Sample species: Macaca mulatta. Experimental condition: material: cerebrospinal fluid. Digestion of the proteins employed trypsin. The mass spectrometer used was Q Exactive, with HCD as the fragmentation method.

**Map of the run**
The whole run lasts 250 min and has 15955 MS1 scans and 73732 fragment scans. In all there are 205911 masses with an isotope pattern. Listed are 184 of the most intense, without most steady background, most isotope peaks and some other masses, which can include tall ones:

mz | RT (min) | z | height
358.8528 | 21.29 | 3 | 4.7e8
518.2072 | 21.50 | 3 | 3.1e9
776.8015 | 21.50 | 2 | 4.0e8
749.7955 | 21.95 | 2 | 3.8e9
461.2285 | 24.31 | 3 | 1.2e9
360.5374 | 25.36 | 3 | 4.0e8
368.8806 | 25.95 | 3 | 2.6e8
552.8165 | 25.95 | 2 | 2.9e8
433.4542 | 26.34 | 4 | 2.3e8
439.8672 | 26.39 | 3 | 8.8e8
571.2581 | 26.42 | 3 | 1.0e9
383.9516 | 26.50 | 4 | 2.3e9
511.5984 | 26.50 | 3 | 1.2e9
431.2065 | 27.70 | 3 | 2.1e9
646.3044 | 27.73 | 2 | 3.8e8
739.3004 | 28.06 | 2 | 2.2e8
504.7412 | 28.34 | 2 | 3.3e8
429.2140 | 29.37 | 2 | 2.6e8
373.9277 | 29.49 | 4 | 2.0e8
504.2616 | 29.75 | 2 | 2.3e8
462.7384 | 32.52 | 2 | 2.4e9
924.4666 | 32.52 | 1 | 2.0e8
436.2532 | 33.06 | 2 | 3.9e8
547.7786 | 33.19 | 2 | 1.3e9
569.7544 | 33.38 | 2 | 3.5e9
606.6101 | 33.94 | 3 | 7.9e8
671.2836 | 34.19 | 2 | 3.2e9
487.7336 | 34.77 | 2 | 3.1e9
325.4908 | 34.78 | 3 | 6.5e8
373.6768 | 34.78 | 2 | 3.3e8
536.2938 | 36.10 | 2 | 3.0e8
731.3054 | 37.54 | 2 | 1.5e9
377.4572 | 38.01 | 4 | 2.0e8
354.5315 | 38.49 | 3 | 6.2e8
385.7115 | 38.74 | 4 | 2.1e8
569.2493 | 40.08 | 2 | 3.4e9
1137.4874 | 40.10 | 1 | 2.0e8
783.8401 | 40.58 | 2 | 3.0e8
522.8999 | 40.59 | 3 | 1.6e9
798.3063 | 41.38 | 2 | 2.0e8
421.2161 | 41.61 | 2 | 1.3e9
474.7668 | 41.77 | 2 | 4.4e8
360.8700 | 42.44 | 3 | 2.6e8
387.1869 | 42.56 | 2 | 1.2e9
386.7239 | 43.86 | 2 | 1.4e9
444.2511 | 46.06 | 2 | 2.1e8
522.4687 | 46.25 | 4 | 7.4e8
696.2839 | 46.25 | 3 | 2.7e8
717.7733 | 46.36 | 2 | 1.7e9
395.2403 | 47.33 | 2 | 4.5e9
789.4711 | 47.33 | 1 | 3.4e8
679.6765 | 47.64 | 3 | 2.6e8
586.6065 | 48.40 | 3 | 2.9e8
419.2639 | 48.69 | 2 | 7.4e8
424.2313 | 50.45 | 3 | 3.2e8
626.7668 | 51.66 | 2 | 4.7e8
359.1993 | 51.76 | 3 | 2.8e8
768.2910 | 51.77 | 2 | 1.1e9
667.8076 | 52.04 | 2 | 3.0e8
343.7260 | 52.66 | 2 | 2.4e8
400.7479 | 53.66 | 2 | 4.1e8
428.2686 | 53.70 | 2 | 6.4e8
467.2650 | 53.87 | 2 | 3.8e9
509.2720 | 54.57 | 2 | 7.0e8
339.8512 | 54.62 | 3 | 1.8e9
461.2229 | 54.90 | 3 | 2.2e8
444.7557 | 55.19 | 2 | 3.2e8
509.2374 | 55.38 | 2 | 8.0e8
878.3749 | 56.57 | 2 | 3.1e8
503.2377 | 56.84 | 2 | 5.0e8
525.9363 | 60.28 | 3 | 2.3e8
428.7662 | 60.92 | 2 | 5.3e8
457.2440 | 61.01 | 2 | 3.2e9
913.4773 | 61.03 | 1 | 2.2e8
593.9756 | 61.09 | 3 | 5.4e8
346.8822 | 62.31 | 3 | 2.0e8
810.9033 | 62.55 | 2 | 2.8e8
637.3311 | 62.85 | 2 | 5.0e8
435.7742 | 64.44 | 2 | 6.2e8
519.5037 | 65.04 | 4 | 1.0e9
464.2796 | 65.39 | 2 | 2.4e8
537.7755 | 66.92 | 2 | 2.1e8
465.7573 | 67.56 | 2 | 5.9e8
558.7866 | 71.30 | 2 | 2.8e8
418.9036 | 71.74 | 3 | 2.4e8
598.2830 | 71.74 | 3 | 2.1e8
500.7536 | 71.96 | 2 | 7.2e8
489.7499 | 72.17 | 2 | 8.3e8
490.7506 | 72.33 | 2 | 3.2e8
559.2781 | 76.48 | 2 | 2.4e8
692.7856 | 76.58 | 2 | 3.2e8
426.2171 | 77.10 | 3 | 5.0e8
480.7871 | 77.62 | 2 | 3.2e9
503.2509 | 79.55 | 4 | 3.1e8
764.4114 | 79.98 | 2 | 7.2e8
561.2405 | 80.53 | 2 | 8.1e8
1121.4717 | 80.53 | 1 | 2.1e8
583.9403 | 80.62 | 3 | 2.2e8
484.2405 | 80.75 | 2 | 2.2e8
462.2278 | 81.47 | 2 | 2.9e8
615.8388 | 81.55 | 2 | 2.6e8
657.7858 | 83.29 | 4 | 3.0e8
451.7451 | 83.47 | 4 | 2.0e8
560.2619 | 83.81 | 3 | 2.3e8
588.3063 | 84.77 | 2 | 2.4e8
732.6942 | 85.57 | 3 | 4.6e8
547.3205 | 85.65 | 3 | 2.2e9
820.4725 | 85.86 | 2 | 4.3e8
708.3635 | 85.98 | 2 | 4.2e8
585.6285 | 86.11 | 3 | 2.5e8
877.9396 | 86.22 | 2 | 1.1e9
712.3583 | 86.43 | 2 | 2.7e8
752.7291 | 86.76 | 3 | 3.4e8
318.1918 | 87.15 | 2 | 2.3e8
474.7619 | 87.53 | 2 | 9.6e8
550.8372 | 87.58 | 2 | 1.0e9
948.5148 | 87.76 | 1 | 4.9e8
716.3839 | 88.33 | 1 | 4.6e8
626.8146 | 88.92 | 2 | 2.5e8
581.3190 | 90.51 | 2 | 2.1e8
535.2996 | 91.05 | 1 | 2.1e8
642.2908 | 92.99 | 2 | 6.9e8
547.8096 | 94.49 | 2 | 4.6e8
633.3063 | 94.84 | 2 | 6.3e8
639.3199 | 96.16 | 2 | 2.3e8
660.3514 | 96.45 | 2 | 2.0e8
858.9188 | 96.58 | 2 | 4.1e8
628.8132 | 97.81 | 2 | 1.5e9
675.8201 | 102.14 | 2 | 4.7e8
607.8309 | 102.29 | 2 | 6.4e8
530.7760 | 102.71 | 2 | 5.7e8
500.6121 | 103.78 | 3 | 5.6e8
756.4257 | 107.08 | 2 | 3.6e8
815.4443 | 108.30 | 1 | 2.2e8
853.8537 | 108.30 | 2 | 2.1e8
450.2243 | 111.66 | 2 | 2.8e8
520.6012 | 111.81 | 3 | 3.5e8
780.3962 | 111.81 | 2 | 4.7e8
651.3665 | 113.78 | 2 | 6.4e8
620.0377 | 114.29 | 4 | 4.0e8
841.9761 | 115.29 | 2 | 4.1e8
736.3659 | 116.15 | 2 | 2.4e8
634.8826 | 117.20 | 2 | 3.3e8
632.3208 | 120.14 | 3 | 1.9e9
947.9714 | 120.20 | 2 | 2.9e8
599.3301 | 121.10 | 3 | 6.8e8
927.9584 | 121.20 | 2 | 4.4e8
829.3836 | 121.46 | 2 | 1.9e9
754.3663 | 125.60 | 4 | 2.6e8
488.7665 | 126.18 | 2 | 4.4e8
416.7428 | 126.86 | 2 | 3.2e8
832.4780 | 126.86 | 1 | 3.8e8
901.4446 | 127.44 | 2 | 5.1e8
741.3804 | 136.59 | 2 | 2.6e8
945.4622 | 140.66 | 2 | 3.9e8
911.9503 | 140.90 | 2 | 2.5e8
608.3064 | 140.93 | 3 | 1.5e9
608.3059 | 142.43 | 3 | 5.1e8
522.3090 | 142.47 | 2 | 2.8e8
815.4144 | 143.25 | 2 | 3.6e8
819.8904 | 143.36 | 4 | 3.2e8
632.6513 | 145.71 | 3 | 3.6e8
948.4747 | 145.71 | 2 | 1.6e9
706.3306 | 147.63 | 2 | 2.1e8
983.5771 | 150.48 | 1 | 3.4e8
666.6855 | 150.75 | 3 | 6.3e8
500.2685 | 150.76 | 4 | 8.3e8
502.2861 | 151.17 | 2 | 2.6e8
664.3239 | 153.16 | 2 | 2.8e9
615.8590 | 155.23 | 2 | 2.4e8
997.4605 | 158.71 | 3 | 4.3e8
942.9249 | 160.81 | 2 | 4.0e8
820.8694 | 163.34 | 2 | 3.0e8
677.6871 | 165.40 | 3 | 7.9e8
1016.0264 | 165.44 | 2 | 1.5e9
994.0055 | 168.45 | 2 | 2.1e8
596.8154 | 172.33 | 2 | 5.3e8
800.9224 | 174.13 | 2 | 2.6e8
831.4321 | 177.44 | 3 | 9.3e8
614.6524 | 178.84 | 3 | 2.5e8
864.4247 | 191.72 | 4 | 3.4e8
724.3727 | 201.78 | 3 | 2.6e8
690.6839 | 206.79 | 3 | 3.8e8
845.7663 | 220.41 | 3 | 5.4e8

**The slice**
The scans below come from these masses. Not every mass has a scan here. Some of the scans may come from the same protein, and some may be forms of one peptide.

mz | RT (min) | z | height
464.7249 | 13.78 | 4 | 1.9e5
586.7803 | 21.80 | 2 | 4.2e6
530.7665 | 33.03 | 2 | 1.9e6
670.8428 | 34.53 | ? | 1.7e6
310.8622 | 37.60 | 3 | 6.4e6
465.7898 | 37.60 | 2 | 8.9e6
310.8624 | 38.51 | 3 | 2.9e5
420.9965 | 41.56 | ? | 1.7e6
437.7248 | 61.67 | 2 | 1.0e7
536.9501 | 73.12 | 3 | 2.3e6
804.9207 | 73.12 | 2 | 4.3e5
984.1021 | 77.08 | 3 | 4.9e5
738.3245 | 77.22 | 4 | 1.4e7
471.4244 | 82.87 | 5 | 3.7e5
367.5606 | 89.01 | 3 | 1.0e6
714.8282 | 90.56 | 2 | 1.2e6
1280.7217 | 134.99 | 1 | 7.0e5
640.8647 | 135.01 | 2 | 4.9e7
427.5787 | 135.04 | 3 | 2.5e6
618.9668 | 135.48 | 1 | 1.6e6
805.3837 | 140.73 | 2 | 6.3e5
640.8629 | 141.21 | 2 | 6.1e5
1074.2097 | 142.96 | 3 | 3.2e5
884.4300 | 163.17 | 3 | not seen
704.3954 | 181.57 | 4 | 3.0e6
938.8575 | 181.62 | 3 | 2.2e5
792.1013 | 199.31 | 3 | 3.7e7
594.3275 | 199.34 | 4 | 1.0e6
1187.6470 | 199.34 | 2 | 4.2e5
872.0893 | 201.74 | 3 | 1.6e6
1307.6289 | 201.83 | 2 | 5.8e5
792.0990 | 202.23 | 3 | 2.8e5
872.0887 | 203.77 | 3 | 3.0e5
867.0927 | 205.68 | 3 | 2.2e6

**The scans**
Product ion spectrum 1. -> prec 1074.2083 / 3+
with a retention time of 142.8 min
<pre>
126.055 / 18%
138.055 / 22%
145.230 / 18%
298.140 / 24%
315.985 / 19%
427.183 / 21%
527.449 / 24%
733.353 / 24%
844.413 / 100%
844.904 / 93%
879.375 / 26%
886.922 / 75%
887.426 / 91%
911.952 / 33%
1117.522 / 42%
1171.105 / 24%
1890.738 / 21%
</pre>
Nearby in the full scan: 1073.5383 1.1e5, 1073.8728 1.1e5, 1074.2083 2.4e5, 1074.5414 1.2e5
Candidate: APEEPNIQVNALGIPVDSKEPEEVATC(+57.02)VGR at M+2
P(correct): 55%
From: Cell surface glycoprotein MUC18 (MCAM, A0A1D5Q716), if the peptide is right
Assigned peaks: {"887.426": "y16++ iso1", "886.922": "y16++", "1117.522": "y10+", "298.140": "b3+", "733.353": "b7-H2O+", "427.183": "b4+"}

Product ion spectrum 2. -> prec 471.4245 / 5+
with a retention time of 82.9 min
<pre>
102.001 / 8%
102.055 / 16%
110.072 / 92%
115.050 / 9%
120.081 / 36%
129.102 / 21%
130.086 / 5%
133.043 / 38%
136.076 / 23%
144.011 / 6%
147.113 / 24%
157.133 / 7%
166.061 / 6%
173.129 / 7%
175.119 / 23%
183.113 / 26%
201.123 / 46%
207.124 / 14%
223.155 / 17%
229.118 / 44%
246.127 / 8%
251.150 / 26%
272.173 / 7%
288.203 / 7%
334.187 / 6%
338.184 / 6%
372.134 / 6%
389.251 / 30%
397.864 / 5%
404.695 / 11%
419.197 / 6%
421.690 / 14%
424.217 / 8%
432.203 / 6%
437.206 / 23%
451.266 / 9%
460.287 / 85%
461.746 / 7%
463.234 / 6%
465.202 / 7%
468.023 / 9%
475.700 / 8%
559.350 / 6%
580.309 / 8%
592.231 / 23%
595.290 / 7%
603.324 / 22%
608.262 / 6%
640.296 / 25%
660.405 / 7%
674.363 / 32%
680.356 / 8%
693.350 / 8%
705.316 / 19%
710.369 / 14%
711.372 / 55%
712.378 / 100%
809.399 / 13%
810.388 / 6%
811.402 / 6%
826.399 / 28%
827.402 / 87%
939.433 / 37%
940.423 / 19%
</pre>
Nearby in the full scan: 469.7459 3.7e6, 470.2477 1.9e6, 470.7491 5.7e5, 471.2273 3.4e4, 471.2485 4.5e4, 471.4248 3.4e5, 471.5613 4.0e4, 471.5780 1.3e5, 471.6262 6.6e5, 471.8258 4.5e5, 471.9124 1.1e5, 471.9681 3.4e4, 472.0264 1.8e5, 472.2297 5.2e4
Candidate: C(+57.02)PNVHC(+57.02)LSPVHIPHLC(+57.02)C(+57.02)PR
P(correct): 99%
From: Chordin like 1 (CHRDL1, F6W0P3)
Assigned peaks: {"110.072": "imm H", "133.043": "a1+", "939.433": "y7+", "592.231": "y4+", "175.119": "y1+", "705.316": "y5+", "421.690": "y6++", "468.023": "p-NH3^5", "475.700": "b8-H2O++", "693.350": "y11++", "595.290": "y9++", "272.173": "y2+", "432.203": "y3+", "334.187": "int(PVH)", "608.262": "b5+", "372.134": "b3+"}

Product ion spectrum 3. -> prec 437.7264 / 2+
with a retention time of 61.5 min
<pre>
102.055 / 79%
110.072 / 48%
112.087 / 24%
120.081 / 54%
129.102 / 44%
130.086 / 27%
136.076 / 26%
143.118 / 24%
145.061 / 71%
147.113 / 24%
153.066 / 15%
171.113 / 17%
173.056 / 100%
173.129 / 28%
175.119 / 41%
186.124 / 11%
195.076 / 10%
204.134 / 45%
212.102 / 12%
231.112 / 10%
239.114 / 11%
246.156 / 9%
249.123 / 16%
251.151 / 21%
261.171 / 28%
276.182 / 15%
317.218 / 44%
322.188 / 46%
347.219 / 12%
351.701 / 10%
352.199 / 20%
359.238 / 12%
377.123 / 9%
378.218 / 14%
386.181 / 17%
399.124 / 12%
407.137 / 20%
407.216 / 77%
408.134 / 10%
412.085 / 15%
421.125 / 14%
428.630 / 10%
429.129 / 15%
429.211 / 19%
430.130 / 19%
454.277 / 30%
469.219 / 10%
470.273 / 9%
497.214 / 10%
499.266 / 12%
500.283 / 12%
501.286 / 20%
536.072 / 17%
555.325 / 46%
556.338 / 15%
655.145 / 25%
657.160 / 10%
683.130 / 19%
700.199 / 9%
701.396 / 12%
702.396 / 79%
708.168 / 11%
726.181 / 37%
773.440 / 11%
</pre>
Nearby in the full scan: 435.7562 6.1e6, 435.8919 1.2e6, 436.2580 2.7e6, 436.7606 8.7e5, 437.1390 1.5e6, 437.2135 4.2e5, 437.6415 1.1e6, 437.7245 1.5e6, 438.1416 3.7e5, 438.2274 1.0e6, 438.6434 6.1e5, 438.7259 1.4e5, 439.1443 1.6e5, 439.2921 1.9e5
Candidate: (+43.01)-EFTHLGK
P(correct): 90%
From: Vitamin D-binding protein (GC, G7MT44)
Assigned peaks: {"173.056": "b1+", "702.396": "y6+", "102.055": "imm E", "145.061": "a1+", "120.081": "imm F", "110.072": "imm H", "555.325": "y5+", "204.134": "y2+", "129.102": "y1-H2O+", "317.218": "y3+", "454.277": "y4+", "130.086": "y1-NH3+", "147.113": "y1+", "352.199": "int(THL)", "429.211": "p-NH3++", "386.181": "int(FTH)", "499.266": "int(FTHL)", "186.124": "y2-H2O+", "351.701": "y6++"}

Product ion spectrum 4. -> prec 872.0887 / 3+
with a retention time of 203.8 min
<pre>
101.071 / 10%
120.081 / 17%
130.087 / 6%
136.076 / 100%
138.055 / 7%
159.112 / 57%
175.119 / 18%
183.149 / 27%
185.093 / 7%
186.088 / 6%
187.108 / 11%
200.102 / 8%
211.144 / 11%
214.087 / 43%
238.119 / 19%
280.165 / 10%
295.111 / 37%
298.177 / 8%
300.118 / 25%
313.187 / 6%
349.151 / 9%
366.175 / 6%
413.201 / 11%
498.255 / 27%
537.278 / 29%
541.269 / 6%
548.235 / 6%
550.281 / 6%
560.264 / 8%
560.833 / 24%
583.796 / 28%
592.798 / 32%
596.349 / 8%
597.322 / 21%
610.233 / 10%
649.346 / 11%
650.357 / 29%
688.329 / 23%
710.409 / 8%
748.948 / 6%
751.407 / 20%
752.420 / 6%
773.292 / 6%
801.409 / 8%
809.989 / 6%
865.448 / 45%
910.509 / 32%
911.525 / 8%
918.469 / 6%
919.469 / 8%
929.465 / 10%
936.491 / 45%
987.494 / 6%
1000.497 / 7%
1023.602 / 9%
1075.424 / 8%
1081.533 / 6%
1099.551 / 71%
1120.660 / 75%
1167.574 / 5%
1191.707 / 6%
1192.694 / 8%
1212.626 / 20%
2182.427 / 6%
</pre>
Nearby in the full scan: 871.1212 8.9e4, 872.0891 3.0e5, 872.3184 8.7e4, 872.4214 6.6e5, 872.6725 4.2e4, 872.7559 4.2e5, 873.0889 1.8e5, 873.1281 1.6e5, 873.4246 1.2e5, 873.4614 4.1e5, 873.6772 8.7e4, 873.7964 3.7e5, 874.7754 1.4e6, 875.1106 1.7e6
Candidate: FM(+15.99)WEYSTNYGQAPLSLLVSYTK
P(correct): 99%
From: Vitamin D-binding protein (GC, G7MT44)
Assigned peaks: {"136.076": "imm Y", "1120.660": "y10+", "295.111": "b2+", "910.509": "y8+", "498.255": "y4+", "560.833": "y10++", "597.322": "y5+", "120.081": "imm F", "280.165": "int(PLS-H2O)", "101.071": "imm Q", "610.233": "b4+", "1023.602": "y9+", "349.151": "int(YGQ)", "1075.424": "b8+", "596.349": "y11++", "298.177": "int(PLS)", "710.409": "y6+", "773.292": "b5+", "130.087": "y1-NH3+", "1191.707": "y11+"}

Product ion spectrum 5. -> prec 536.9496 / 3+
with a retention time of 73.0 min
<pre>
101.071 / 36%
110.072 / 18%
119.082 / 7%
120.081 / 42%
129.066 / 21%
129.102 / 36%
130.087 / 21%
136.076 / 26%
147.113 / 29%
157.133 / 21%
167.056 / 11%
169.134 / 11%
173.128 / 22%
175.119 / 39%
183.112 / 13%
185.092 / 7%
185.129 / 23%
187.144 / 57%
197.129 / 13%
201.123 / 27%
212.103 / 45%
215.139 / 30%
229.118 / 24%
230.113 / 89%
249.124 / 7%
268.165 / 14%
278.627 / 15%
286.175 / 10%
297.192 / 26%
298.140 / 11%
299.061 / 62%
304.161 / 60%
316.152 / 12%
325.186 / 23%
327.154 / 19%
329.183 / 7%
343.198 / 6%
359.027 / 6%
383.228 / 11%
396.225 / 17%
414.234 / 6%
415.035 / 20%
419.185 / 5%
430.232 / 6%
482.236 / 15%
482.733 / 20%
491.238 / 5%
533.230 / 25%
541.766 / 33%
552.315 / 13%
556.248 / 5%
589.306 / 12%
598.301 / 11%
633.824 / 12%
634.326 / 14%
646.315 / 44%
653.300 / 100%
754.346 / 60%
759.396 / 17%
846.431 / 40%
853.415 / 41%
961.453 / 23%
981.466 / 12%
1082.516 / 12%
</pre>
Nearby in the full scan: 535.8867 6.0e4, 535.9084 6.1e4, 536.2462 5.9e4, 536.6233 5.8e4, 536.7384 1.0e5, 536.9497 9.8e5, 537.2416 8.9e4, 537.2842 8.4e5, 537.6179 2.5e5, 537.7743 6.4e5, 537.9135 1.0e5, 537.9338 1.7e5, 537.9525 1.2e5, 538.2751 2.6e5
Candidate: GATLALTQVTPHDER
P(correct): 99%
From: Cell surface glycoprotein MUC18 (MCAM, A0A1D5Q716)
Assigned peaks: {"653.300": "y5+", "230.113": "b3+", "304.161": "y2+", "754.346": "y6+", "187.144": "int(TL-CO)", "212.103": "b3-H2O+", "853.415": "y7+", "175.119": "y1+", "101.071": "a2+", "541.766": "y9++", "215.139": "int(TL)", "201.123": "int(VT)", "325.186": "b4-H2O+", "185.129": "int(LA)", "173.128": "int(VT-CO)", "129.066": "b2+", "157.133": "int(LA-CO)", "482.733": "y8-NH3++", "327.154": "y5++", "110.072": "imm H", "396.225": "b5-H2O+", "278.627": "y4++", "482.236": "y8-H2O++", "268.165": "int(ATL-H2O)", "634.326": "y11++ iso1", "197.129": "int(TL-H2O)", "183.112": "int(VT-H2O)", "1082.516": "y9+", "633.824": "y11++", "589.306": "y10-H2O++", "981.466": "y8+", "598.301": "y10++", "286.175": "int(ATL)", "329.183": "int(TQV)", "414.234": "b5+", "430.232": "int(TQVT)", "343.198": "b4+", "556.248": "y4+", "419.185": "y3+", "491.238": "y8++"}
Probable second peptide in the scan: IDSLLENDR (2+, m/z 537.77): b2+ 229.118, b3+ 316.152, y4+ 533.230, y5+ 646.315, y6+ 759.396, y7+ 846.431, y8+ 961.453

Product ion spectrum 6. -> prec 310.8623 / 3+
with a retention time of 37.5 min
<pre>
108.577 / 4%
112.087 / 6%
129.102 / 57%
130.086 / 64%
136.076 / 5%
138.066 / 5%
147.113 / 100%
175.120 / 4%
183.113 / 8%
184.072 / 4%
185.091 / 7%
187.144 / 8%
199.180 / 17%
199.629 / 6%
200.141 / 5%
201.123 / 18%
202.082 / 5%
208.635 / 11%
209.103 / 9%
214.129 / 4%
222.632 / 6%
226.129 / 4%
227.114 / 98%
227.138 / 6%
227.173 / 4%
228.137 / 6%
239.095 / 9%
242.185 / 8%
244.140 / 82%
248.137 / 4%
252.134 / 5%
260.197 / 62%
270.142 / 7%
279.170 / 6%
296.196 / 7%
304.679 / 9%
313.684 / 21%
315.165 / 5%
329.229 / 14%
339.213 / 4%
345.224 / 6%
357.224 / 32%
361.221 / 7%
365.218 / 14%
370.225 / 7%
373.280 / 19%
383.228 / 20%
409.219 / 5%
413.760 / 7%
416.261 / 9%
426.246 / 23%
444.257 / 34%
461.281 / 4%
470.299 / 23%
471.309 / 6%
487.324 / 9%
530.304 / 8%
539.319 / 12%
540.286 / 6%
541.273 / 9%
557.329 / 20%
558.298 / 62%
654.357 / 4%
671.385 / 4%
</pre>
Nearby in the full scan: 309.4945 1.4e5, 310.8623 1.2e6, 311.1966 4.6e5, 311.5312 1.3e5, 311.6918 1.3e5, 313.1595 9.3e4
Candidate: SRLSNLIK
P(correct): 99%
From: Vitamin D-binding protein (GC, G7MT44)
Assigned peaks: {"147.113": "y1+", "227.114": "b2-NH3+", "244.140": "b2+", "130.086": "y1-NH3+", "260.197": "y2+", "558.298": "b5+", "129.102": "y1-H2O+", "444.257": "b4+", "357.224": "b3+", "426.246": "b4-H2O+", "470.299": "y4-NH3+", "557.329": "y5-NH3+", "373.280": "y3+", "201.123": "int(LS)", "199.180": "int(LI-CO)", "329.229": "a3+", "541.273": "b5-NH3+", "416.261": "a4+", "487.324": "y4+", "183.113": "int(LS-H2O)", "530.304": "a5+", "242.185": "y2-H2O+", "187.144": "y3++", "413.760": "y7-NH3++", "112.087": "imm R-NH3", "540.286": "b5-H2O+", "222.632": "b4++", "279.170": "y5-NH3++", "202.082": "int(SN)", "315.165": "int(LSN)", "671.385": "b6+", "654.357": "b6-NH3+", "227.173": "int(LI)", "184.072": "int(SN-H2O)", "339.213": "b3-H2O+", "226.129": "b2-H2O+"}

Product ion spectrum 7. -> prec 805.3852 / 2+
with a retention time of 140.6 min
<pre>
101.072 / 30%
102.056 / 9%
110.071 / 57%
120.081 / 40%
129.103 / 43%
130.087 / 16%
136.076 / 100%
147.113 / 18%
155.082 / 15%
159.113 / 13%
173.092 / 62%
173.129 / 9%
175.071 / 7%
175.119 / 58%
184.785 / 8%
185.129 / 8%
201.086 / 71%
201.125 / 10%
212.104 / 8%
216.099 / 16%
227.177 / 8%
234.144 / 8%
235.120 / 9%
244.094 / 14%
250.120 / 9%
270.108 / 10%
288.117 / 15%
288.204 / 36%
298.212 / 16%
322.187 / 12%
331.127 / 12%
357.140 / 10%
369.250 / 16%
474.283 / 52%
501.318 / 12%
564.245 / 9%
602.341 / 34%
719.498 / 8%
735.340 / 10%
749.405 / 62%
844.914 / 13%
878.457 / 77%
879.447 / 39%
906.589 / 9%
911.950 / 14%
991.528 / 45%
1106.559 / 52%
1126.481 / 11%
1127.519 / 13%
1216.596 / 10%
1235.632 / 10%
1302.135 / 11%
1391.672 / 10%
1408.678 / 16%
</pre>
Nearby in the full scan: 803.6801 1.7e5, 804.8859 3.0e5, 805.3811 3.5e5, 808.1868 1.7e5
Candidate: AESSQDLEFQWLR at M+1
P(correct): 99%
From: Cell surface glycoprotein MUC18 (MCAM, A0A1D5Q716)
Assigned peaks: {"878.457": "y6+", "201.086": "b2+", "173.092": "a2+", "749.405": "y5+", "175.119": "y1+", "474.283": "y3+", "1106.559": "y8+", "991.528": "y7+", "120.081": "imm F", "288.204": "y2+", "602.341": "y4+", "101.072": "imm Q", "216.099": "int(SQ)", "1408.678": "y11+", "288.117": "b3+", "244.094": "int(QD)", "270.108": "b3-H2O+", "1391.672": "y11-NH3+", "357.140": "b4-H2O+", "1216.596": "y9-H2O+", "102.056": "imm E", "175.071": "int(SS)"}

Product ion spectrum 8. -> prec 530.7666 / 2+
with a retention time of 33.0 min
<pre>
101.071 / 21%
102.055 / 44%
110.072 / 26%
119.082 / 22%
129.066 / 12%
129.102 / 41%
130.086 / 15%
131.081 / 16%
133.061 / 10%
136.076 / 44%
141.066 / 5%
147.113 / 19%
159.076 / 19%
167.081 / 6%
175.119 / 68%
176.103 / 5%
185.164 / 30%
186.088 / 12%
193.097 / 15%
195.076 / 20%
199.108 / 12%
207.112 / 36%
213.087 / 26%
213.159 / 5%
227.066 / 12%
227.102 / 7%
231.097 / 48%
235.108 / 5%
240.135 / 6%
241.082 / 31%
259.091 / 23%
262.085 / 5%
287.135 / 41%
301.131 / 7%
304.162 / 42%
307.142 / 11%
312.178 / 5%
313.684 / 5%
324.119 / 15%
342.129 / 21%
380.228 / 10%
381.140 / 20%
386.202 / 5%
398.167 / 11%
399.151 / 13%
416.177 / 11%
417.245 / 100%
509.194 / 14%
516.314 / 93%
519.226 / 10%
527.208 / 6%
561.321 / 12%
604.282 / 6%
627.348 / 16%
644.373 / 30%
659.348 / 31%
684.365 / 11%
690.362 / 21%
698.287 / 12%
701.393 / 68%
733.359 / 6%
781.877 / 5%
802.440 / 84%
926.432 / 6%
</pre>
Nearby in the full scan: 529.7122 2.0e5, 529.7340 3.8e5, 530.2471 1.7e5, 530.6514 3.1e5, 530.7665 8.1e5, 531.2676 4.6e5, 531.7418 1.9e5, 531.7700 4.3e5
Candidate: EETGQVLER
P(correct): 99%
From: Cell surface glycoprotein MUC18 (MCAM, A0A1D5Q716)
Assigned peaks: {"417.245": "y3+", "516.314": "y4+", "802.440": "y7+", "701.393": "y6+", "175.119": "y1+", "231.097": "a2+", "102.055": "a1+", "304.162": "y2+", "287.135": "y2-NH3+", "241.082": "b2-H2O+", "644.373": "y5+", "185.164": "int(VL-CO)", "259.091": "b2+", "101.071": "imm Q", "342.129": "b3-H2O+", "159.076": "int(TG)", "131.081": "int(TG-CO)", "627.348": "y5-NH3+", "399.151": "b4-H2O+", "186.088": "int(GQ)", "684.365": "y6-NH3+", "416.177": "int(ETGQ)", "527.208": "b5-H2O+", "313.684": "y5-H2O++", "213.159": "int(VL)", "386.202": "int(TGQV)", "141.066": "int(TG-H2O)"}

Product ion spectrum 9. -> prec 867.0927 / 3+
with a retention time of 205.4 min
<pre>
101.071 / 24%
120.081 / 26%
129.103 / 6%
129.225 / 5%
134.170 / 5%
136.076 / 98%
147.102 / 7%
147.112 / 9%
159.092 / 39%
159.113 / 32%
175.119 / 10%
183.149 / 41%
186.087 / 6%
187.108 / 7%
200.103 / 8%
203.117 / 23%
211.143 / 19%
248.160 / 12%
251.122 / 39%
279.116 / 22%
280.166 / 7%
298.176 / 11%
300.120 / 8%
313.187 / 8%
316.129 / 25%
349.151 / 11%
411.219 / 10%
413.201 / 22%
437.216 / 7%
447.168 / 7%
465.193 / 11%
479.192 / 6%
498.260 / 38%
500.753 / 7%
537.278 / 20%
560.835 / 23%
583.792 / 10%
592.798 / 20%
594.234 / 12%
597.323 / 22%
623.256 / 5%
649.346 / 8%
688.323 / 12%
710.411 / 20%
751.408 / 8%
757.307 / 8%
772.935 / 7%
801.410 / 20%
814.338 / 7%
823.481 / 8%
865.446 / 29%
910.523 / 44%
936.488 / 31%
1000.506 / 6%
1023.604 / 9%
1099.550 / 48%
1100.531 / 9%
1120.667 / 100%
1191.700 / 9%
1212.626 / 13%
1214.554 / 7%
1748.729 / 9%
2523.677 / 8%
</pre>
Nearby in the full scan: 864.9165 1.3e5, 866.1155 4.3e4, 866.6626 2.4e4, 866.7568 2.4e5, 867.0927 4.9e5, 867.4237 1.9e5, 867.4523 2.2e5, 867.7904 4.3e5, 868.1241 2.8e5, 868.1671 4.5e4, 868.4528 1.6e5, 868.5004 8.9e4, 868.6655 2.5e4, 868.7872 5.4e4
Candidate: FMWEYSTNYGQAPLSLLVSYTK at M+1
P(correct): 98%
From: Vitamin D-binding protein (GC, G7MT44)
Assigned peaks: {"1120.667": "y10+", "136.076": "imm Y", "910.523": "y8+", "183.149": "int(PL-CO)", "159.092": "imm W", "251.122": "a2+", "498.260": "y4+", "159.113": "int(VS-CO)", "120.081": "imm F", "316.129": "int(WE)", "101.071": "imm Q", "560.835": "y10++", "597.323": "y5+", "279.116": "b2+", "710.411": "y6+", "211.143": "int(PL)", "594.234": "b4+", "248.160": "y2+", "349.151": "int(YGQ)", "465.193": "b3+", "298.176": "int(PLS)", "411.219": "y3+", "147.112": "y1+", "1023.604": "y9+", "1191.700": "y11+", "200.103": "int(QA)", "757.307": "b5+", "823.481": "y7+", "187.108": "int(VS)", "447.168": "int(MWE)", "280.166": "int(PLS-H2O)", "479.192": "int(WEY)", "186.087": "int(GQ)", "129.103": "y1-H2O+"}

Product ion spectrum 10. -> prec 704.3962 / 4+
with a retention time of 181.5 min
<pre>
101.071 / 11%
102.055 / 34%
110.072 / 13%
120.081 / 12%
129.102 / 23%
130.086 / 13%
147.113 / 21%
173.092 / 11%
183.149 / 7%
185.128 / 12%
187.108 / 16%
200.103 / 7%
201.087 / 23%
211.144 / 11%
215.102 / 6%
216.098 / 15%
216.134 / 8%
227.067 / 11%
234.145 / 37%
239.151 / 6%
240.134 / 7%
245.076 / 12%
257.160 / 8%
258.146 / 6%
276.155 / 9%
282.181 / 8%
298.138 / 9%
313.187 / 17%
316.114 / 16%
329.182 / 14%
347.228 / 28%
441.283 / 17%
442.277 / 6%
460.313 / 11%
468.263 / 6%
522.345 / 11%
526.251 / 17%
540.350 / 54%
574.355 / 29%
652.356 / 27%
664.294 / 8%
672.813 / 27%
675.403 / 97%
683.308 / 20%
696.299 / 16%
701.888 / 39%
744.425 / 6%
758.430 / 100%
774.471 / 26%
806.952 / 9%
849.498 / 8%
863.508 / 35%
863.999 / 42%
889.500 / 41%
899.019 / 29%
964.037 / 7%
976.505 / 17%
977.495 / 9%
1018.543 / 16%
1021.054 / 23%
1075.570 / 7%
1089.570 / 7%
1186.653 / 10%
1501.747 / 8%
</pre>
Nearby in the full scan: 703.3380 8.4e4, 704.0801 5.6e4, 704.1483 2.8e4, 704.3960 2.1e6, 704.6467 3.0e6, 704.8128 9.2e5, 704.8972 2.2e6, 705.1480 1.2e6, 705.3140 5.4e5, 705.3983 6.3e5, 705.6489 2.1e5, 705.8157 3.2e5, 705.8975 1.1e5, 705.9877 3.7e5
Candidate: LAQKVPTADLEHVLPLAEDVTNILSK
P(correct): 99%
From: Vitamin D-binding protein (GC, G7MT44)
Assigned peaks: {"758.430": "b14++", "675.403": "y6+", "540.350": "b5+", "889.500": "y8+", "701.888": "b13++", "234.145": "y2+", "102.055": "imm E", "899.019": "b17++", "574.355": "y5+", "347.228": "y3+", "652.356": "b12++", "774.471": "y7+", "201.087": "int(AE)", "129.102": "y1-H2O+", "1021.054": "b19++", "147.113": "y1+", "441.283": "b4+", "313.187": "b3+", "526.251": "int(PLAED)", "187.108": "int(DV-CO)", "1018.543": "y9+", "316.114": "int(AED)", "216.098": "int(TN)", "329.182": "int(TNI)", "130.086": "y1-NH3+", "110.072": "imm H", "185.128": "b2+", "245.076": "int(ED)", "460.313": "y4+", "227.067": "int(ED-H2O)", "522.345": "b5-H2O+", "101.071": "imm Q", "211.144": "int(LP)", "173.092": "int(TA)", "806.952": "b15++", "257.160": "int(QK)", "282.181": "int(PLA)", "216.134": "y2-H2O+", "183.149": "int(LP-CO)", "1089.570": "y10+", "200.103": "int(AQ)", "215.102": "int(DV)", "468.263": "b13+++"}

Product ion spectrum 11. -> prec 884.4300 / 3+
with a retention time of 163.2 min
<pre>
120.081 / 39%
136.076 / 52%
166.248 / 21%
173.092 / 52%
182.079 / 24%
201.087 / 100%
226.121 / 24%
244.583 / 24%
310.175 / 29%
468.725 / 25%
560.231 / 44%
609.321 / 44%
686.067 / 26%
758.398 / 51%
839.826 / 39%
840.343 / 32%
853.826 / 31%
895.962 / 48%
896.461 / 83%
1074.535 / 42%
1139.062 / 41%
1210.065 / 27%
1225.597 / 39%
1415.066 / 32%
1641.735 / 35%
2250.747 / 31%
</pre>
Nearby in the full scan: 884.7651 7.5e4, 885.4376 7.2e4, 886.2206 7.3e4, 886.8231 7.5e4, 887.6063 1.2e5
Candidate: AESSQDLEFQWLREETGQVLER at M+1
P(correct): 60%
From: Cell surface glycoprotein MUC18 (MCAM, A0A1D5Q716), if the peptide is right
Assigned peaks: {"201.087": "b2+", "896.461": "y14++ iso1", "173.092": "a2+", "758.398": "y12++", "895.962": "y14++", "1074.535": "y17++", "120.081": "imm F", "1225.597": "y20++"}

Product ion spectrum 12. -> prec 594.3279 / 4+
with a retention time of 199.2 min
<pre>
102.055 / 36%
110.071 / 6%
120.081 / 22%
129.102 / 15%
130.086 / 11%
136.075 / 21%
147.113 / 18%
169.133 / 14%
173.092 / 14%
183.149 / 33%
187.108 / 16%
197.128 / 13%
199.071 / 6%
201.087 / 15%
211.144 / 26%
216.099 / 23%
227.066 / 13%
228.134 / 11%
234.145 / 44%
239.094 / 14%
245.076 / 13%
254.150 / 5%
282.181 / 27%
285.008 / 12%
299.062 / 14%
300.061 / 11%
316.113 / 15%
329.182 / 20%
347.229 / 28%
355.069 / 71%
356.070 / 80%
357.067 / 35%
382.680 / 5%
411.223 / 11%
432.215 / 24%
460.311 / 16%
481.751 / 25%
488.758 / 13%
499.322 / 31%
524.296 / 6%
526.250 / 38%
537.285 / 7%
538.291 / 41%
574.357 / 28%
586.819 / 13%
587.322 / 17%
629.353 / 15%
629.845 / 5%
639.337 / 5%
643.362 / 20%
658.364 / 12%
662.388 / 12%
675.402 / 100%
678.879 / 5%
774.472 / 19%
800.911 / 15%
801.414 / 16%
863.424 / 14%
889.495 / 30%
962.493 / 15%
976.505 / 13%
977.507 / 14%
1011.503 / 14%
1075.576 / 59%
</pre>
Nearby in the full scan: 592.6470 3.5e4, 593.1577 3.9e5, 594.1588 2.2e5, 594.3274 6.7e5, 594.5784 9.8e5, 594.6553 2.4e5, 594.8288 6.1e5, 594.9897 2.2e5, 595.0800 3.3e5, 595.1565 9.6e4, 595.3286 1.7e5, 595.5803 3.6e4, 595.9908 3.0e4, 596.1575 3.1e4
Relative to scan 10, this peptide measures about 440.27 Da lighter. Shared peaks include that scan's y1+, y2+, y3+, y4+, y5+, y6+, y7+ and y8+. Moved by the same mass, divided by the ion's charge: that scan's b12++ to 432.215 (b8++ here), b13++ to 481.751 (b9++ here), b14++ to 538.291 (b10++ here), b15++ to 586.819 (b11++ here), b17++ to 678.879 (b13++ here).
Candidate: VPTADLEHVLPLAEDVTNILSK
P(correct): 99%
From: Vitamin D-binding protein (GC, G7MT44)
Assigned peaks: {"675.402": "y6+", "1075.576": "b10+", "234.145": "y2+", "538.291": "b10++", "526.250": "int(PLAED)", "102.055": "imm E", "183.149": "int(LP-CO)", "889.495": "y8+", "574.357": "y5+", "347.229": "y3+", "282.181": "int(PLA)", "211.144": "int(LP)", "481.751": "b9++", "432.215": "b8++", "216.099": "int(TN)", "329.182": "int(TNI)", "643.362": "b12++", "774.472": "y7+", "147.113": "y1+", "587.322": "b11++ iso1", "801.414": "b15++ iso1", "460.311": "y4+", "316.113": "int(AED)", "800.911": "b15++", "962.493": "b9+", "201.087": "int(AE)", "129.102": "y1-H2O+", "169.133": "a2+", "863.424": "b8+", "173.092": "int(TA)", "245.076": "int(ED)", "586.819": "b11++", "227.066": "int(ED-H2O)", "197.128": "b2+", "411.223": "int(PLAE)", "130.086": "y1-NH3+", "228.134": "int(NI)", "110.071": "imm H", "678.879": "b13++"}

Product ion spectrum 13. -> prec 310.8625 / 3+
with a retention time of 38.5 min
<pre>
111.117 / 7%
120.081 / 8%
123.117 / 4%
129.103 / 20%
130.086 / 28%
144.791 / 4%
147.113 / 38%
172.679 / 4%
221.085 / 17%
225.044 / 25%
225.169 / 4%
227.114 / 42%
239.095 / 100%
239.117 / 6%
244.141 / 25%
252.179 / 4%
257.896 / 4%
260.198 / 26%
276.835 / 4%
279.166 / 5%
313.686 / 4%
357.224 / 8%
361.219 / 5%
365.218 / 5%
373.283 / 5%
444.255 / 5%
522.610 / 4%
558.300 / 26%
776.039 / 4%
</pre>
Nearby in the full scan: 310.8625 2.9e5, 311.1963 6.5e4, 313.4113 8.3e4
Same precursor as scan 6. The peaks in common include that scan's b2+, b3+, b4+, b5+, y1+, y2+ and y3+.
Candidate: SRLSNLIK
P(correct): 99%
From: Vitamin D-binding protein (GC, G7MT44)
Assigned peaks: {"227.114": "b2-NH3+", "147.113": "y1+", "130.086": "y1-NH3+", "558.300": "b5+", "260.198": "y2+", "244.141": "b2+", "129.103": "y1-H2O+", "357.224": "b3+", "279.166": "y5-NH3++", "444.255": "b4+", "373.283": "y3+"}

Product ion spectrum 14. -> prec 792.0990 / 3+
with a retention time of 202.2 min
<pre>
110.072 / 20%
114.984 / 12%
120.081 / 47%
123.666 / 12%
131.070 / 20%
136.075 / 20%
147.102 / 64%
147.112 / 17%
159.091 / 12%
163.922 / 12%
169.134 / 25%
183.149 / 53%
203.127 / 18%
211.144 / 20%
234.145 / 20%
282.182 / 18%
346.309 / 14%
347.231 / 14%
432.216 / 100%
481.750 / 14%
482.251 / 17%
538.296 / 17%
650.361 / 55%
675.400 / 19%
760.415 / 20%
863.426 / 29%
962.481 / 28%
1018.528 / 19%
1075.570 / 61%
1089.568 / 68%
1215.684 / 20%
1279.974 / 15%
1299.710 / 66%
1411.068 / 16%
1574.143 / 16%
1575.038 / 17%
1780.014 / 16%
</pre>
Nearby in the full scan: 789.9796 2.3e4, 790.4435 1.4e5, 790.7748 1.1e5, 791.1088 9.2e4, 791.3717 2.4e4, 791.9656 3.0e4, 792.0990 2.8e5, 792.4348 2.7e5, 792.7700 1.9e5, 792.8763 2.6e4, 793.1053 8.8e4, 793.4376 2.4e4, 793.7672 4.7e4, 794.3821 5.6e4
The same neutral mass as scan 12, in a different charge state, but 3 min later. Recurring here: scan 12's b9+, b9++, b10+, b10++, y1+, y2+, y3+ and y6+.
Candidate: VPTADLEHVLPLAEDVTNILSK
P(correct): 90%
From: Vitamin D-binding protein (GC, G7MT44)
Assigned peaks: {"432.216": "b8++", "1089.568": "y10+", "1299.710": "y12+", "1075.570": "b10+", "650.361": "y12++", "183.149": "int(LP-CO)", "863.426": "b8+", "962.481": "b9+", "169.134": "a2+", "234.145": "y2+", "110.072": "imm H", "211.144": "int(LP)", "675.400": "y6+", "1018.528": "y9+", "282.182": "int(PLA)", "538.296": "b10++", "147.112": "y1+", "482.251": "b9++ iso1", "481.750": "b9++", "347.231": "y3+"}

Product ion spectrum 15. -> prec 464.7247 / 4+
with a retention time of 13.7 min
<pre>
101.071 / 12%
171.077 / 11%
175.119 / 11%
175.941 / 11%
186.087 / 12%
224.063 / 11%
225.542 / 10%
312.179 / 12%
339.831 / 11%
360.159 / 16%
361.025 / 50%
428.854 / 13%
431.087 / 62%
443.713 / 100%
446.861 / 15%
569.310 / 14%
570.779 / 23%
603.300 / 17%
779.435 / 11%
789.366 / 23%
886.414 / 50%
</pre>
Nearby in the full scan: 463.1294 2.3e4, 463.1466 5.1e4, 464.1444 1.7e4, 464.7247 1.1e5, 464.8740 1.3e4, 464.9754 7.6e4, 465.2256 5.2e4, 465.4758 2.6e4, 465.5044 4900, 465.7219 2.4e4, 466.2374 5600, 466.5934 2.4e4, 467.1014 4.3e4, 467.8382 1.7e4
Candidate: VRQGQGQSEPGEYQHR
P(correct): 90%
From: Cell surface glycoprotein MUC18 (MCAM, A0A1D5Q716)
Assigned peaks: {"443.713": "y7++", "886.414": "y7+", "789.366": "y6+", "603.300": "y4+", "186.087": "int(QG)", "312.179": "y2+", "101.071": "imm Q", "175.119": "y1+"}

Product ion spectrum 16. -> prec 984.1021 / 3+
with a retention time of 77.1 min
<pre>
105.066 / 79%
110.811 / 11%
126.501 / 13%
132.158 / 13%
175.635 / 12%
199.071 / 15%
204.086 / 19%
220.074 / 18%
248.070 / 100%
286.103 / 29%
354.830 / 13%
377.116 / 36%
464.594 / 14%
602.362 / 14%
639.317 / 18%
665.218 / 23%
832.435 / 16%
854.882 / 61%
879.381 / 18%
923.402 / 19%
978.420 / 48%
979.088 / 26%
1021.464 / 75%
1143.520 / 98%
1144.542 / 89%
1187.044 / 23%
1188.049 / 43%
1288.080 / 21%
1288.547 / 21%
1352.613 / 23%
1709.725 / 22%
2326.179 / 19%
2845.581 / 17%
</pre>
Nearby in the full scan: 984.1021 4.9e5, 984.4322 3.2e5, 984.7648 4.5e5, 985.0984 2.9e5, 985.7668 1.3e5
Candidate: SC(+57.02)ESNSPFPVHPGTAEC(+57.02)C(+57.02)TTEGLERK
P(correct): 90%
From: Vitamin D-binding protein (GC, G7MT44)
Assigned peaks: {"248.070": "b2+", "1143.520": "y20++", "1021.464": "y18++", "854.882": "y15++", "978.420": "p-NH3+++", "377.116": "b3+", "665.218": "b6+", "1187.044": "y21++", "923.402": "y16++", "220.074": "a2+", "602.362": "y5+"}

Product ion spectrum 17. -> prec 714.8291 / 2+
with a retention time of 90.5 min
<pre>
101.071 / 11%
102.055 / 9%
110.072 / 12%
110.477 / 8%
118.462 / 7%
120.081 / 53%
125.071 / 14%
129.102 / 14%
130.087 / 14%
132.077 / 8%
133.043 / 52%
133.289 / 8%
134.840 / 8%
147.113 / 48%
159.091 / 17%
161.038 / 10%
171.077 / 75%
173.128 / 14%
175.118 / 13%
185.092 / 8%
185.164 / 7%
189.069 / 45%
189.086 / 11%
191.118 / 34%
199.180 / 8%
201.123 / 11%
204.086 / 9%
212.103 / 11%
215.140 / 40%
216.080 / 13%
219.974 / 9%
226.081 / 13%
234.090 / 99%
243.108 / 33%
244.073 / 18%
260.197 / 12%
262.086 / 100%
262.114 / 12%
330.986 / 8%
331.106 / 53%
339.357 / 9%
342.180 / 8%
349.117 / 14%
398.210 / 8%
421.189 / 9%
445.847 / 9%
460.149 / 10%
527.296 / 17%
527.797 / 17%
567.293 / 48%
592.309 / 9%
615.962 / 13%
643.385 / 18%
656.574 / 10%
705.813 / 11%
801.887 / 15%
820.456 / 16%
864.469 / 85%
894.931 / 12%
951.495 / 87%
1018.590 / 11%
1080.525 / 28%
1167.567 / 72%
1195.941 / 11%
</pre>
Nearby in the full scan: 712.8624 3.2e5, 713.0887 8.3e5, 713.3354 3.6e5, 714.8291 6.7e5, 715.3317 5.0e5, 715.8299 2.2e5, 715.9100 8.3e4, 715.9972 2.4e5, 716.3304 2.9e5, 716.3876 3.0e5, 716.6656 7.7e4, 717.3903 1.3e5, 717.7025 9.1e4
Candidate: C(+57.02)TSESPTVC(+57.02)FLK
P(correct): 99%
From: Vitamin D-binding protein (GC, G7MT44)
Assigned peaks: {"262.086": "b2+", "234.090": "a2+", "951.495": "y8+", "864.469": "y7+", "171.077": "int(TS-H2O)", "1167.567": "y10+", "331.106": "b3-H2O+", "120.081": "imm F", "133.043": "a1+", "147.113": "y1+", "567.293": "y4+", "1080.525": "y9+", "244.073": "b2-H2O+", "173.128": "int(TV-CO)", "130.087": "y1-NH3+", "129.102": "y1-H2O+", "349.117": "b3+", "260.197": "y2+", "201.123": "int(TV)", "189.086": "int(TS)", "705.813": "p-H2O++", "460.149": "b4-H2O+", "421.189": "int(C(+57.02)FL)", "102.055": "imm E", "185.092": "int(SP)"}

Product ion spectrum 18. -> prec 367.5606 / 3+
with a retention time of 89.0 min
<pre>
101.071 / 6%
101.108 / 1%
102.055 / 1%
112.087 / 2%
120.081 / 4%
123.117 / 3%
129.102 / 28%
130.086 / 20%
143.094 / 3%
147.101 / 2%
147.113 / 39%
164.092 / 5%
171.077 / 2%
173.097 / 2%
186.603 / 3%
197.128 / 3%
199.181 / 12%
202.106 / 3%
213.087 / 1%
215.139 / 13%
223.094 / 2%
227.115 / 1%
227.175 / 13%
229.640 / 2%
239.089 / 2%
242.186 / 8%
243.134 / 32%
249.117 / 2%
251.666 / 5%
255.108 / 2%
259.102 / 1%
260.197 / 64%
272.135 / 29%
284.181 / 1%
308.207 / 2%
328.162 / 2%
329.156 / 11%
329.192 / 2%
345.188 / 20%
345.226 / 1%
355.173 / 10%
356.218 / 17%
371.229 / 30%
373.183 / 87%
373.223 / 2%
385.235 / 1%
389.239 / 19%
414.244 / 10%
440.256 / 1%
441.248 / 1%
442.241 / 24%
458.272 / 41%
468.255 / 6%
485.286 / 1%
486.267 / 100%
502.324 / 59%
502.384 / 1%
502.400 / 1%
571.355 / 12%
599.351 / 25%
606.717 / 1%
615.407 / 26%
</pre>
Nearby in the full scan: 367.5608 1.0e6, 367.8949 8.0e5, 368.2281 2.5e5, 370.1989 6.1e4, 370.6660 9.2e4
Candidate: TLDRLLELK
P(correct): 98%
From: Vasorin (VASN, A0A1D5RL79)
Assigned peaks: {"486.267": "b4+", "260.197": "y2+", "502.324": "y4+", "458.272": "a4+", "147.113": "y1+", "243.134": "int(LE)", "371.229": "y3-H2O+", "272.135": "int(DR)", "129.102": "y1-H2O+", "615.407": "y5+", "599.351": "b5+", "130.086": "y1-NH3+", "389.239": "y3+", "356.218": "int(LLE)", "227.175": "int(LL)", "215.139": "b2+", "571.355": "a5+", "199.181": "int(LL-CO)", "242.186": "y2-H2O+", "468.255": "b4-H2O+", "251.666": "y4++", "197.128": "b2-H2O+", "112.087": "imm R-NH3", "308.207": "y5++", "102.055": "imm E", "101.108": "imm K"}

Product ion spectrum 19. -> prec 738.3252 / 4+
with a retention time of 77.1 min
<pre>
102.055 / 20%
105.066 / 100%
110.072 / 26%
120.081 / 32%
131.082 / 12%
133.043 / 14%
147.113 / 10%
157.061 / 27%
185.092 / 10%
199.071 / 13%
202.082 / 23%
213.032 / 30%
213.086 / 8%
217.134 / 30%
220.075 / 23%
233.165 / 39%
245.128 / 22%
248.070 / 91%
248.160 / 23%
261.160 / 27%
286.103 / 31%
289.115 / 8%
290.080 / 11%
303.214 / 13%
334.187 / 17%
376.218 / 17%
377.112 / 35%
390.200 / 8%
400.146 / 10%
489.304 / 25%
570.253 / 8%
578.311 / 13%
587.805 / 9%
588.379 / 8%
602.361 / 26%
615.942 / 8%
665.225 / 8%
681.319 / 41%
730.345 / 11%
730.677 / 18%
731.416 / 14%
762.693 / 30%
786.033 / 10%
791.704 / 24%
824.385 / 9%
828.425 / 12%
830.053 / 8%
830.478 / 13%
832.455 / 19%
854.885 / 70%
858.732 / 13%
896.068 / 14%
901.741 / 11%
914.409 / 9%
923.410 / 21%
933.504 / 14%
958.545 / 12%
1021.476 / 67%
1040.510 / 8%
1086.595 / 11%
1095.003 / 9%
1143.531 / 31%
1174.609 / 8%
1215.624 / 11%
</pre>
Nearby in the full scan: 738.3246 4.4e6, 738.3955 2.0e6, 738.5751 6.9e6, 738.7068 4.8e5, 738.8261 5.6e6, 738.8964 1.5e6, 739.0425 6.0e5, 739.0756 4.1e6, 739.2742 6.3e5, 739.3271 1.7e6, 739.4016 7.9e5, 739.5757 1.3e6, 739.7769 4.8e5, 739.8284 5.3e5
The same neutral mass as scan 16, at another charge and at about the same time. Shared peaks include scan 16's b2+, b3+, b6+, y5+, y15++, y16++, y18++ and y20++.
Candidate: SC(+57.02)ESNSPFPVHPGTAEC(+57.02)C(+57.02)TTEGLERK
P(correct): 99%
From: Vitamin D-binding protein (GC, G7MT44)
Assigned peaks: {"248.070": "b2+", "854.885": "y15++", "1021.476": "y18++", "681.319": "y18+++", "377.112": "b3+", "120.081": "imm F", "1143.531": "y20++", "762.693": "y20+++", "217.134": "int(PF-CO)", "602.361": "y5+", "110.072": "imm H", "791.704": "y21+++", "220.075": "a2+", "202.082": "int(SN)", "245.128": "int(PF)", "923.410": "y16++", "102.055": "imm E", "832.455": "y7+", "730.677": "y19+++ iso1", "334.187": "int(PVH)", "133.043": "imm C(cam)", "731.416": "y6+", "933.504": "y8+", "303.214": "y2+", "858.732": "y23+++", "578.311": "int(PFPVH)", "290.080": "int(C(+57.02)E)", "730.345": "y19+++", "901.741": "y24+++", "185.092": "int(SP)", "147.113": "y1+", "914.409": "y16-H2O++", "1095.003": "y19++", "570.253": "y15+++", "665.225": "b6+", "289.115": "int(SNS)", "615.942": "y16+++"}
Probable second peptide in the scan: FLEQQNQVLQTK (2+, m/z 738.40): y2+ 248.160, b2+ 261.160, y3+ 376.218, b3+ 390.200, y4+ 489.304, y7+ 830.478, y9+ 1086.595

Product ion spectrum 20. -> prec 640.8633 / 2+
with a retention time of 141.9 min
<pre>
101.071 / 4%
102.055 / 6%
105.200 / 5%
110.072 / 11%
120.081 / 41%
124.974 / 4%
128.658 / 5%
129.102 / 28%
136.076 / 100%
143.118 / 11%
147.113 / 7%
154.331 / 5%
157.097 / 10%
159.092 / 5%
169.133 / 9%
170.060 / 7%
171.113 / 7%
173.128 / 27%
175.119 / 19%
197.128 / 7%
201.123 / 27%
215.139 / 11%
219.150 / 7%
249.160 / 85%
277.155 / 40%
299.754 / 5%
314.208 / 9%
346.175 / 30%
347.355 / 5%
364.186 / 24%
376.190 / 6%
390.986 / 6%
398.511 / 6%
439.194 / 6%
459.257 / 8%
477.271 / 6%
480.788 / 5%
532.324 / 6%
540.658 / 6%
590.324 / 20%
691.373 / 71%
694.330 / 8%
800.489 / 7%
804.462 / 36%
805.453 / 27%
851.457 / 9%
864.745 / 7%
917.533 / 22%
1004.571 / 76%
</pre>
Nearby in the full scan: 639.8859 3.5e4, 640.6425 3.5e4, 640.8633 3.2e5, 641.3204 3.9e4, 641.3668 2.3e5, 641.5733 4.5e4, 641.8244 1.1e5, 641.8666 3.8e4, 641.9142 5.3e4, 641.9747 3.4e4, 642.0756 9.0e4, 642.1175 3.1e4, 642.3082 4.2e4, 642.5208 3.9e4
Candidate: YLSLLTTLSNR
P(correct): 99%
From: Vitamin D-binding protein (GC, G7MT44)
Assigned peaks: {"136.076": "imm Y", "249.160": "a2+", "1004.571": "y9+", "691.373": "y6+", "277.155": "b2+", "804.462": "y7+", "346.175": "b3-H2O+", "201.123": "int(LS)", "173.128": "int(LS-CO)", "364.186": "b3+", "917.533": "y8+", "590.324": "y5+", "175.119": "y1+", "215.139": "int(LT)", "314.208": "int(LSL)", "459.257": "b4-H2O+", "197.128": "int(LT-H2O)", "477.271": "b4+", "376.190": "y3+"}

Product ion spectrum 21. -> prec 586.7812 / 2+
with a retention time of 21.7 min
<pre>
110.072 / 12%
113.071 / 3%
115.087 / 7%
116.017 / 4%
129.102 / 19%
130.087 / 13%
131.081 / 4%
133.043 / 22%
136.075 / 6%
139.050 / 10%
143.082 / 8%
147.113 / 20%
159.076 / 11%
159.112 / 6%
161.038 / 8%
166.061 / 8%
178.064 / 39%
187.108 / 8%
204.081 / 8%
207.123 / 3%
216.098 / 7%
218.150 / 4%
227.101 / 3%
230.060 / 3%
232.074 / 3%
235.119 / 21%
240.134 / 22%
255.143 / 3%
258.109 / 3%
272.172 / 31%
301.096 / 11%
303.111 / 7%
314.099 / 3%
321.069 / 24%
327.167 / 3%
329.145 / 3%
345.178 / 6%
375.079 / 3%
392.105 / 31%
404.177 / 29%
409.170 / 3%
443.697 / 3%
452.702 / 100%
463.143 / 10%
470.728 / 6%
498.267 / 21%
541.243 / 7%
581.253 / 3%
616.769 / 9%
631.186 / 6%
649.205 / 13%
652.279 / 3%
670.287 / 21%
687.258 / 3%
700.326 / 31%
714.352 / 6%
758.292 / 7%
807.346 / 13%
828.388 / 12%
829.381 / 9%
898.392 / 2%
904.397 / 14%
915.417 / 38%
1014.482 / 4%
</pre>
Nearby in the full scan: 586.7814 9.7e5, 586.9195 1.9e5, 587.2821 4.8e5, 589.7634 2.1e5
Candidate: ASVSQDSPEPR
P(correct): 99%
From: Plexin domain containing 2 (PLXDC2, F6SH47)
Assigned peaks: {"915.417": "y8+", "272.172": "y2+", "700.326": "y6+", "240.134": "b3-H2O+", "498.267": "y4+", "828.388": "y7+", "159.076": "b2+", "345.178": "b4+", "1014.482": "y9+", "131.081": "a2+", "327.167": "b4-H2O+", "255.143": "y2-NH3+", "898.392": "y8-NH3+"}

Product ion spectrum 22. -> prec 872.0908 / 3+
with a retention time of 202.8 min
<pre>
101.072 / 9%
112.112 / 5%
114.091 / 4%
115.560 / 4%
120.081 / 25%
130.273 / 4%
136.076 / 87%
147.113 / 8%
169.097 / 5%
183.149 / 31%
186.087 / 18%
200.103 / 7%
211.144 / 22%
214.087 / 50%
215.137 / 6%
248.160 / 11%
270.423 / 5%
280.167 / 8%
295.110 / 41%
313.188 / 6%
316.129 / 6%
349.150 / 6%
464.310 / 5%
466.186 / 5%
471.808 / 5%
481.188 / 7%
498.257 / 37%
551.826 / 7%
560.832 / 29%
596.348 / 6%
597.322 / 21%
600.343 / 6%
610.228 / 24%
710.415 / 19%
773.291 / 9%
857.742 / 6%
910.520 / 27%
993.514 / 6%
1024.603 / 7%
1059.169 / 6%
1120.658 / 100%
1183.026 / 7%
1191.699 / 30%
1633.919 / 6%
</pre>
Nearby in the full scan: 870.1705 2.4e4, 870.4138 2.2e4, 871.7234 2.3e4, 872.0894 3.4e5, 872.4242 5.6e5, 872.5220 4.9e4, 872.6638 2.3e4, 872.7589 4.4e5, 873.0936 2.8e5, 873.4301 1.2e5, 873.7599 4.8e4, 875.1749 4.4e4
Same precursor as scan 4. The peaks in common include scan 4's y4+, y5+, y6+, y8+, y10+, y10++, y11+ and y11++.
Candidate: FM(+15.99)WEYSTNYGQAPLSLLVSYTK
P(correct): 99%
From: Vitamin D-binding protein (GC, G7MT44)
Assigned peaks: {"1120.658": "y10+", "136.076": "imm Y", "295.110": "b2+", "498.257": "y4+", "183.149": "int(PL-CO)", "1191.699": "y11+", "560.832": "y10++", "910.520": "y8+", "120.081": "imm F", "610.228": "b4+", "211.144": "int(PL)", "597.322": "y5+", "710.415": "y6+", "186.087": "int(GQ)", "248.160": "y2+", "101.072": "imm Q", "773.291": "b5+", "147.113": "y1+", "200.103": "int(QA)", "551.826": "y10-H2O++", "481.188": "b3+", "596.348": "y11++", "316.129": "int(WE)", "349.150": "int(YGQ)", "169.097": "int(AP)"}

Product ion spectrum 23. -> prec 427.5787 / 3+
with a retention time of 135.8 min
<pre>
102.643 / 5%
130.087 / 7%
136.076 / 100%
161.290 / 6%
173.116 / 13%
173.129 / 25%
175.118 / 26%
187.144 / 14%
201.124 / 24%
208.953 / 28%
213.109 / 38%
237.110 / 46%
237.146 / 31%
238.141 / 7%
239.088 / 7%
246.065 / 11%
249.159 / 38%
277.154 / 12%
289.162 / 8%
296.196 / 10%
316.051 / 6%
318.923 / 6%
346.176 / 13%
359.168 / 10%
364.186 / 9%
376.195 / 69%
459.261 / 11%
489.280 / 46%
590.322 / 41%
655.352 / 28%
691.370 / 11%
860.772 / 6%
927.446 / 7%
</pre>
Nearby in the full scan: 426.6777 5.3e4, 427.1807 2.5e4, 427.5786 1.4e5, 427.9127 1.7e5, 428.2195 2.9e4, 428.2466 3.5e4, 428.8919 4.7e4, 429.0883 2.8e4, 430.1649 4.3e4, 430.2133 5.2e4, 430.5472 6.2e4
The same neutral mass as scan 20, at another charge, but 6 min earlier. Shared peaks include scan 20's b2+, b3+, y1+, y3+, y5+ and y6+.
Candidate: YLSLLTTLSNR
P(correct): 99%
From: Vitamin D-binding protein (GC, G7MT44)
Assigned peaks: {"136.076": "imm Y", "376.195": "y3+", "489.280": "y4+", "590.322": "y5+", "249.159": "a2+", "175.118": "y1+", "173.129": "int(LS-CO)", "201.124": "int(LS)", "346.176": "b3-H2O+", "277.154": "b2+", "459.261": "b4-H2O+", "691.370": "y6+", "359.168": "y3-NH3+", "364.186": "b3+", "289.162": "y2+"}

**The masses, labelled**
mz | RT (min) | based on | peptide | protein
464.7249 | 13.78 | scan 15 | VRQGQGQSEPGEYQHR | MCAM
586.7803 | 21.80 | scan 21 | ASVSQDSPEPR | PLXDC2
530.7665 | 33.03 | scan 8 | EETGQVLER | MCAM
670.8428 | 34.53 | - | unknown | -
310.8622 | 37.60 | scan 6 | SRLSNLIK | Vitamin D-binding protein (G7MT44)
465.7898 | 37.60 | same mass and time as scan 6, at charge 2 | SRLSNLIK | Vitamin D-binding protein (G7MT44)
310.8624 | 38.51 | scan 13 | SRLSNLIK | Vitamin D-binding protein (G7MT44)
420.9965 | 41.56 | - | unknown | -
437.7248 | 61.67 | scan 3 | (+43.01)-EFTHLGK | Vitamin D-binding protein (G7MT44)
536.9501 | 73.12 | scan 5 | GATLALTQVTPHDER | MCAM
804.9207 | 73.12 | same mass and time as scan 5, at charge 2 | GATLALTQVTPHDER | MCAM
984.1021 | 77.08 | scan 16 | SC(+57.02)ESNSPFPVHPGTAEC(+57.02)C(+57.02)TTEGLERK | Vitamin D-binding protein (G7MT44)
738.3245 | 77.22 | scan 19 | SC(+57.02)ESNSPFPVHPGTAEC(+57.02)C(+57.02)TTEGLERK | Vitamin D-binding protein (G7MT44)
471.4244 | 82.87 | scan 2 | C(+57.02)PNVHC(+57.02)LSPVHIPHLC(+57.02)C(+57.02)PR | CHRDL1
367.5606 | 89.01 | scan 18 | TLDRLLELK | VASN
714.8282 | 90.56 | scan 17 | C(+57.02)TSESPTVC(+57.02)FLK | Vitamin D-binding protein (G7MT44)
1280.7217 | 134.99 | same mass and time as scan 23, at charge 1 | YLSLLTTLSNR | Vitamin D-binding protein (G7MT44)
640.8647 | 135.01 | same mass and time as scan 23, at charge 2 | YLSLLTTLSNR | Vitamin D-binding protein (G7MT44)
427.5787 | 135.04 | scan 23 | YLSLLTTLSNR | Vitamin D-binding protein (G7MT44)
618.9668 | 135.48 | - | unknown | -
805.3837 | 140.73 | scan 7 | AESSQDLEFQWLR at M+1 | MCAM
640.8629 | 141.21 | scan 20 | YLSLLTTLSNR | Vitamin D-binding protein (G7MT44)
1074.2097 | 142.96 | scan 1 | APEEPNIQVNALGIPVDSKEPEEVATC(+57.02)VGR at M+2 (uncertain) | MCAM, if the peptide is right
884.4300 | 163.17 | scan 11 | AESSQDLEFQWLREETGQVLER at M+1 (uncertain) | MCAM, if the peptide is right
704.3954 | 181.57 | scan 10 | LAQKVPTADLEHVLPLAEDVTNILSK | Vitamin D-binding protein (G7MT44)
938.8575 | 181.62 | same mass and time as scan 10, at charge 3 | LAQKVPTADLEHVLPLAEDVTNILSK | Vitamin D-binding protein (G7MT44)
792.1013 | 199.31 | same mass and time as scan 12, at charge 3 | VPTADLEHVLPLAEDVTNILSK | Vitamin D-binding protein (G7MT44)
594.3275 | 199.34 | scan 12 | VPTADLEHVLPLAEDVTNILSK | Vitamin D-binding protein (G7MT44)
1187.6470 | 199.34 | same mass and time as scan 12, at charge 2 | VPTADLEHVLPLAEDVTNILSK | Vitamin D-binding protein (G7MT44)
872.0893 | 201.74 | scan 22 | FM(+15.99)WEYSTNYGQAPLSLLVSYTK | Vitamin D-binding protein (G7MT44)
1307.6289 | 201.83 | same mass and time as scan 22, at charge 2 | FM(+15.99)WEYSTNYGQAPLSLLVSYTK | Vitamin D-binding protein (G7MT44)
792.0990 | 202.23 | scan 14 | VPTADLEHVLPLAEDVTNILSK | Vitamin D-binding protein (G7MT44)
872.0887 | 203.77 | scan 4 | FM(+15.99)WEYSTNYGQAPLSLLVSYTK | Vitamin D-binding protein (G7MT44)
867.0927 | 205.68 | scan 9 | FMWEYSTNYGQAPLSLLVSYTK at M+1 | Vitamin D-binding protein (G7MT44)

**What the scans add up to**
- Scans 3, 4, 6, 9, 10, 12, 13, 14, 16, 17, 19, 20, 22 and 23: 8 peptides of Vitamin D-binding protein (GC, G7MT44). These scans cover residues 47-53, 111-136, 175-196, 206-217, 224-234 and 247-280 of its 490 residues.
- Scans 5, 7, 8 and 15: 4 peptides of Cell surface glycoprotein MUC18 (MCAM, A0A1D5Q716). These scans cover residues 76-91, 98-112 and 367-388 of its 649 residues. Scans 1 and 11 may belong here too.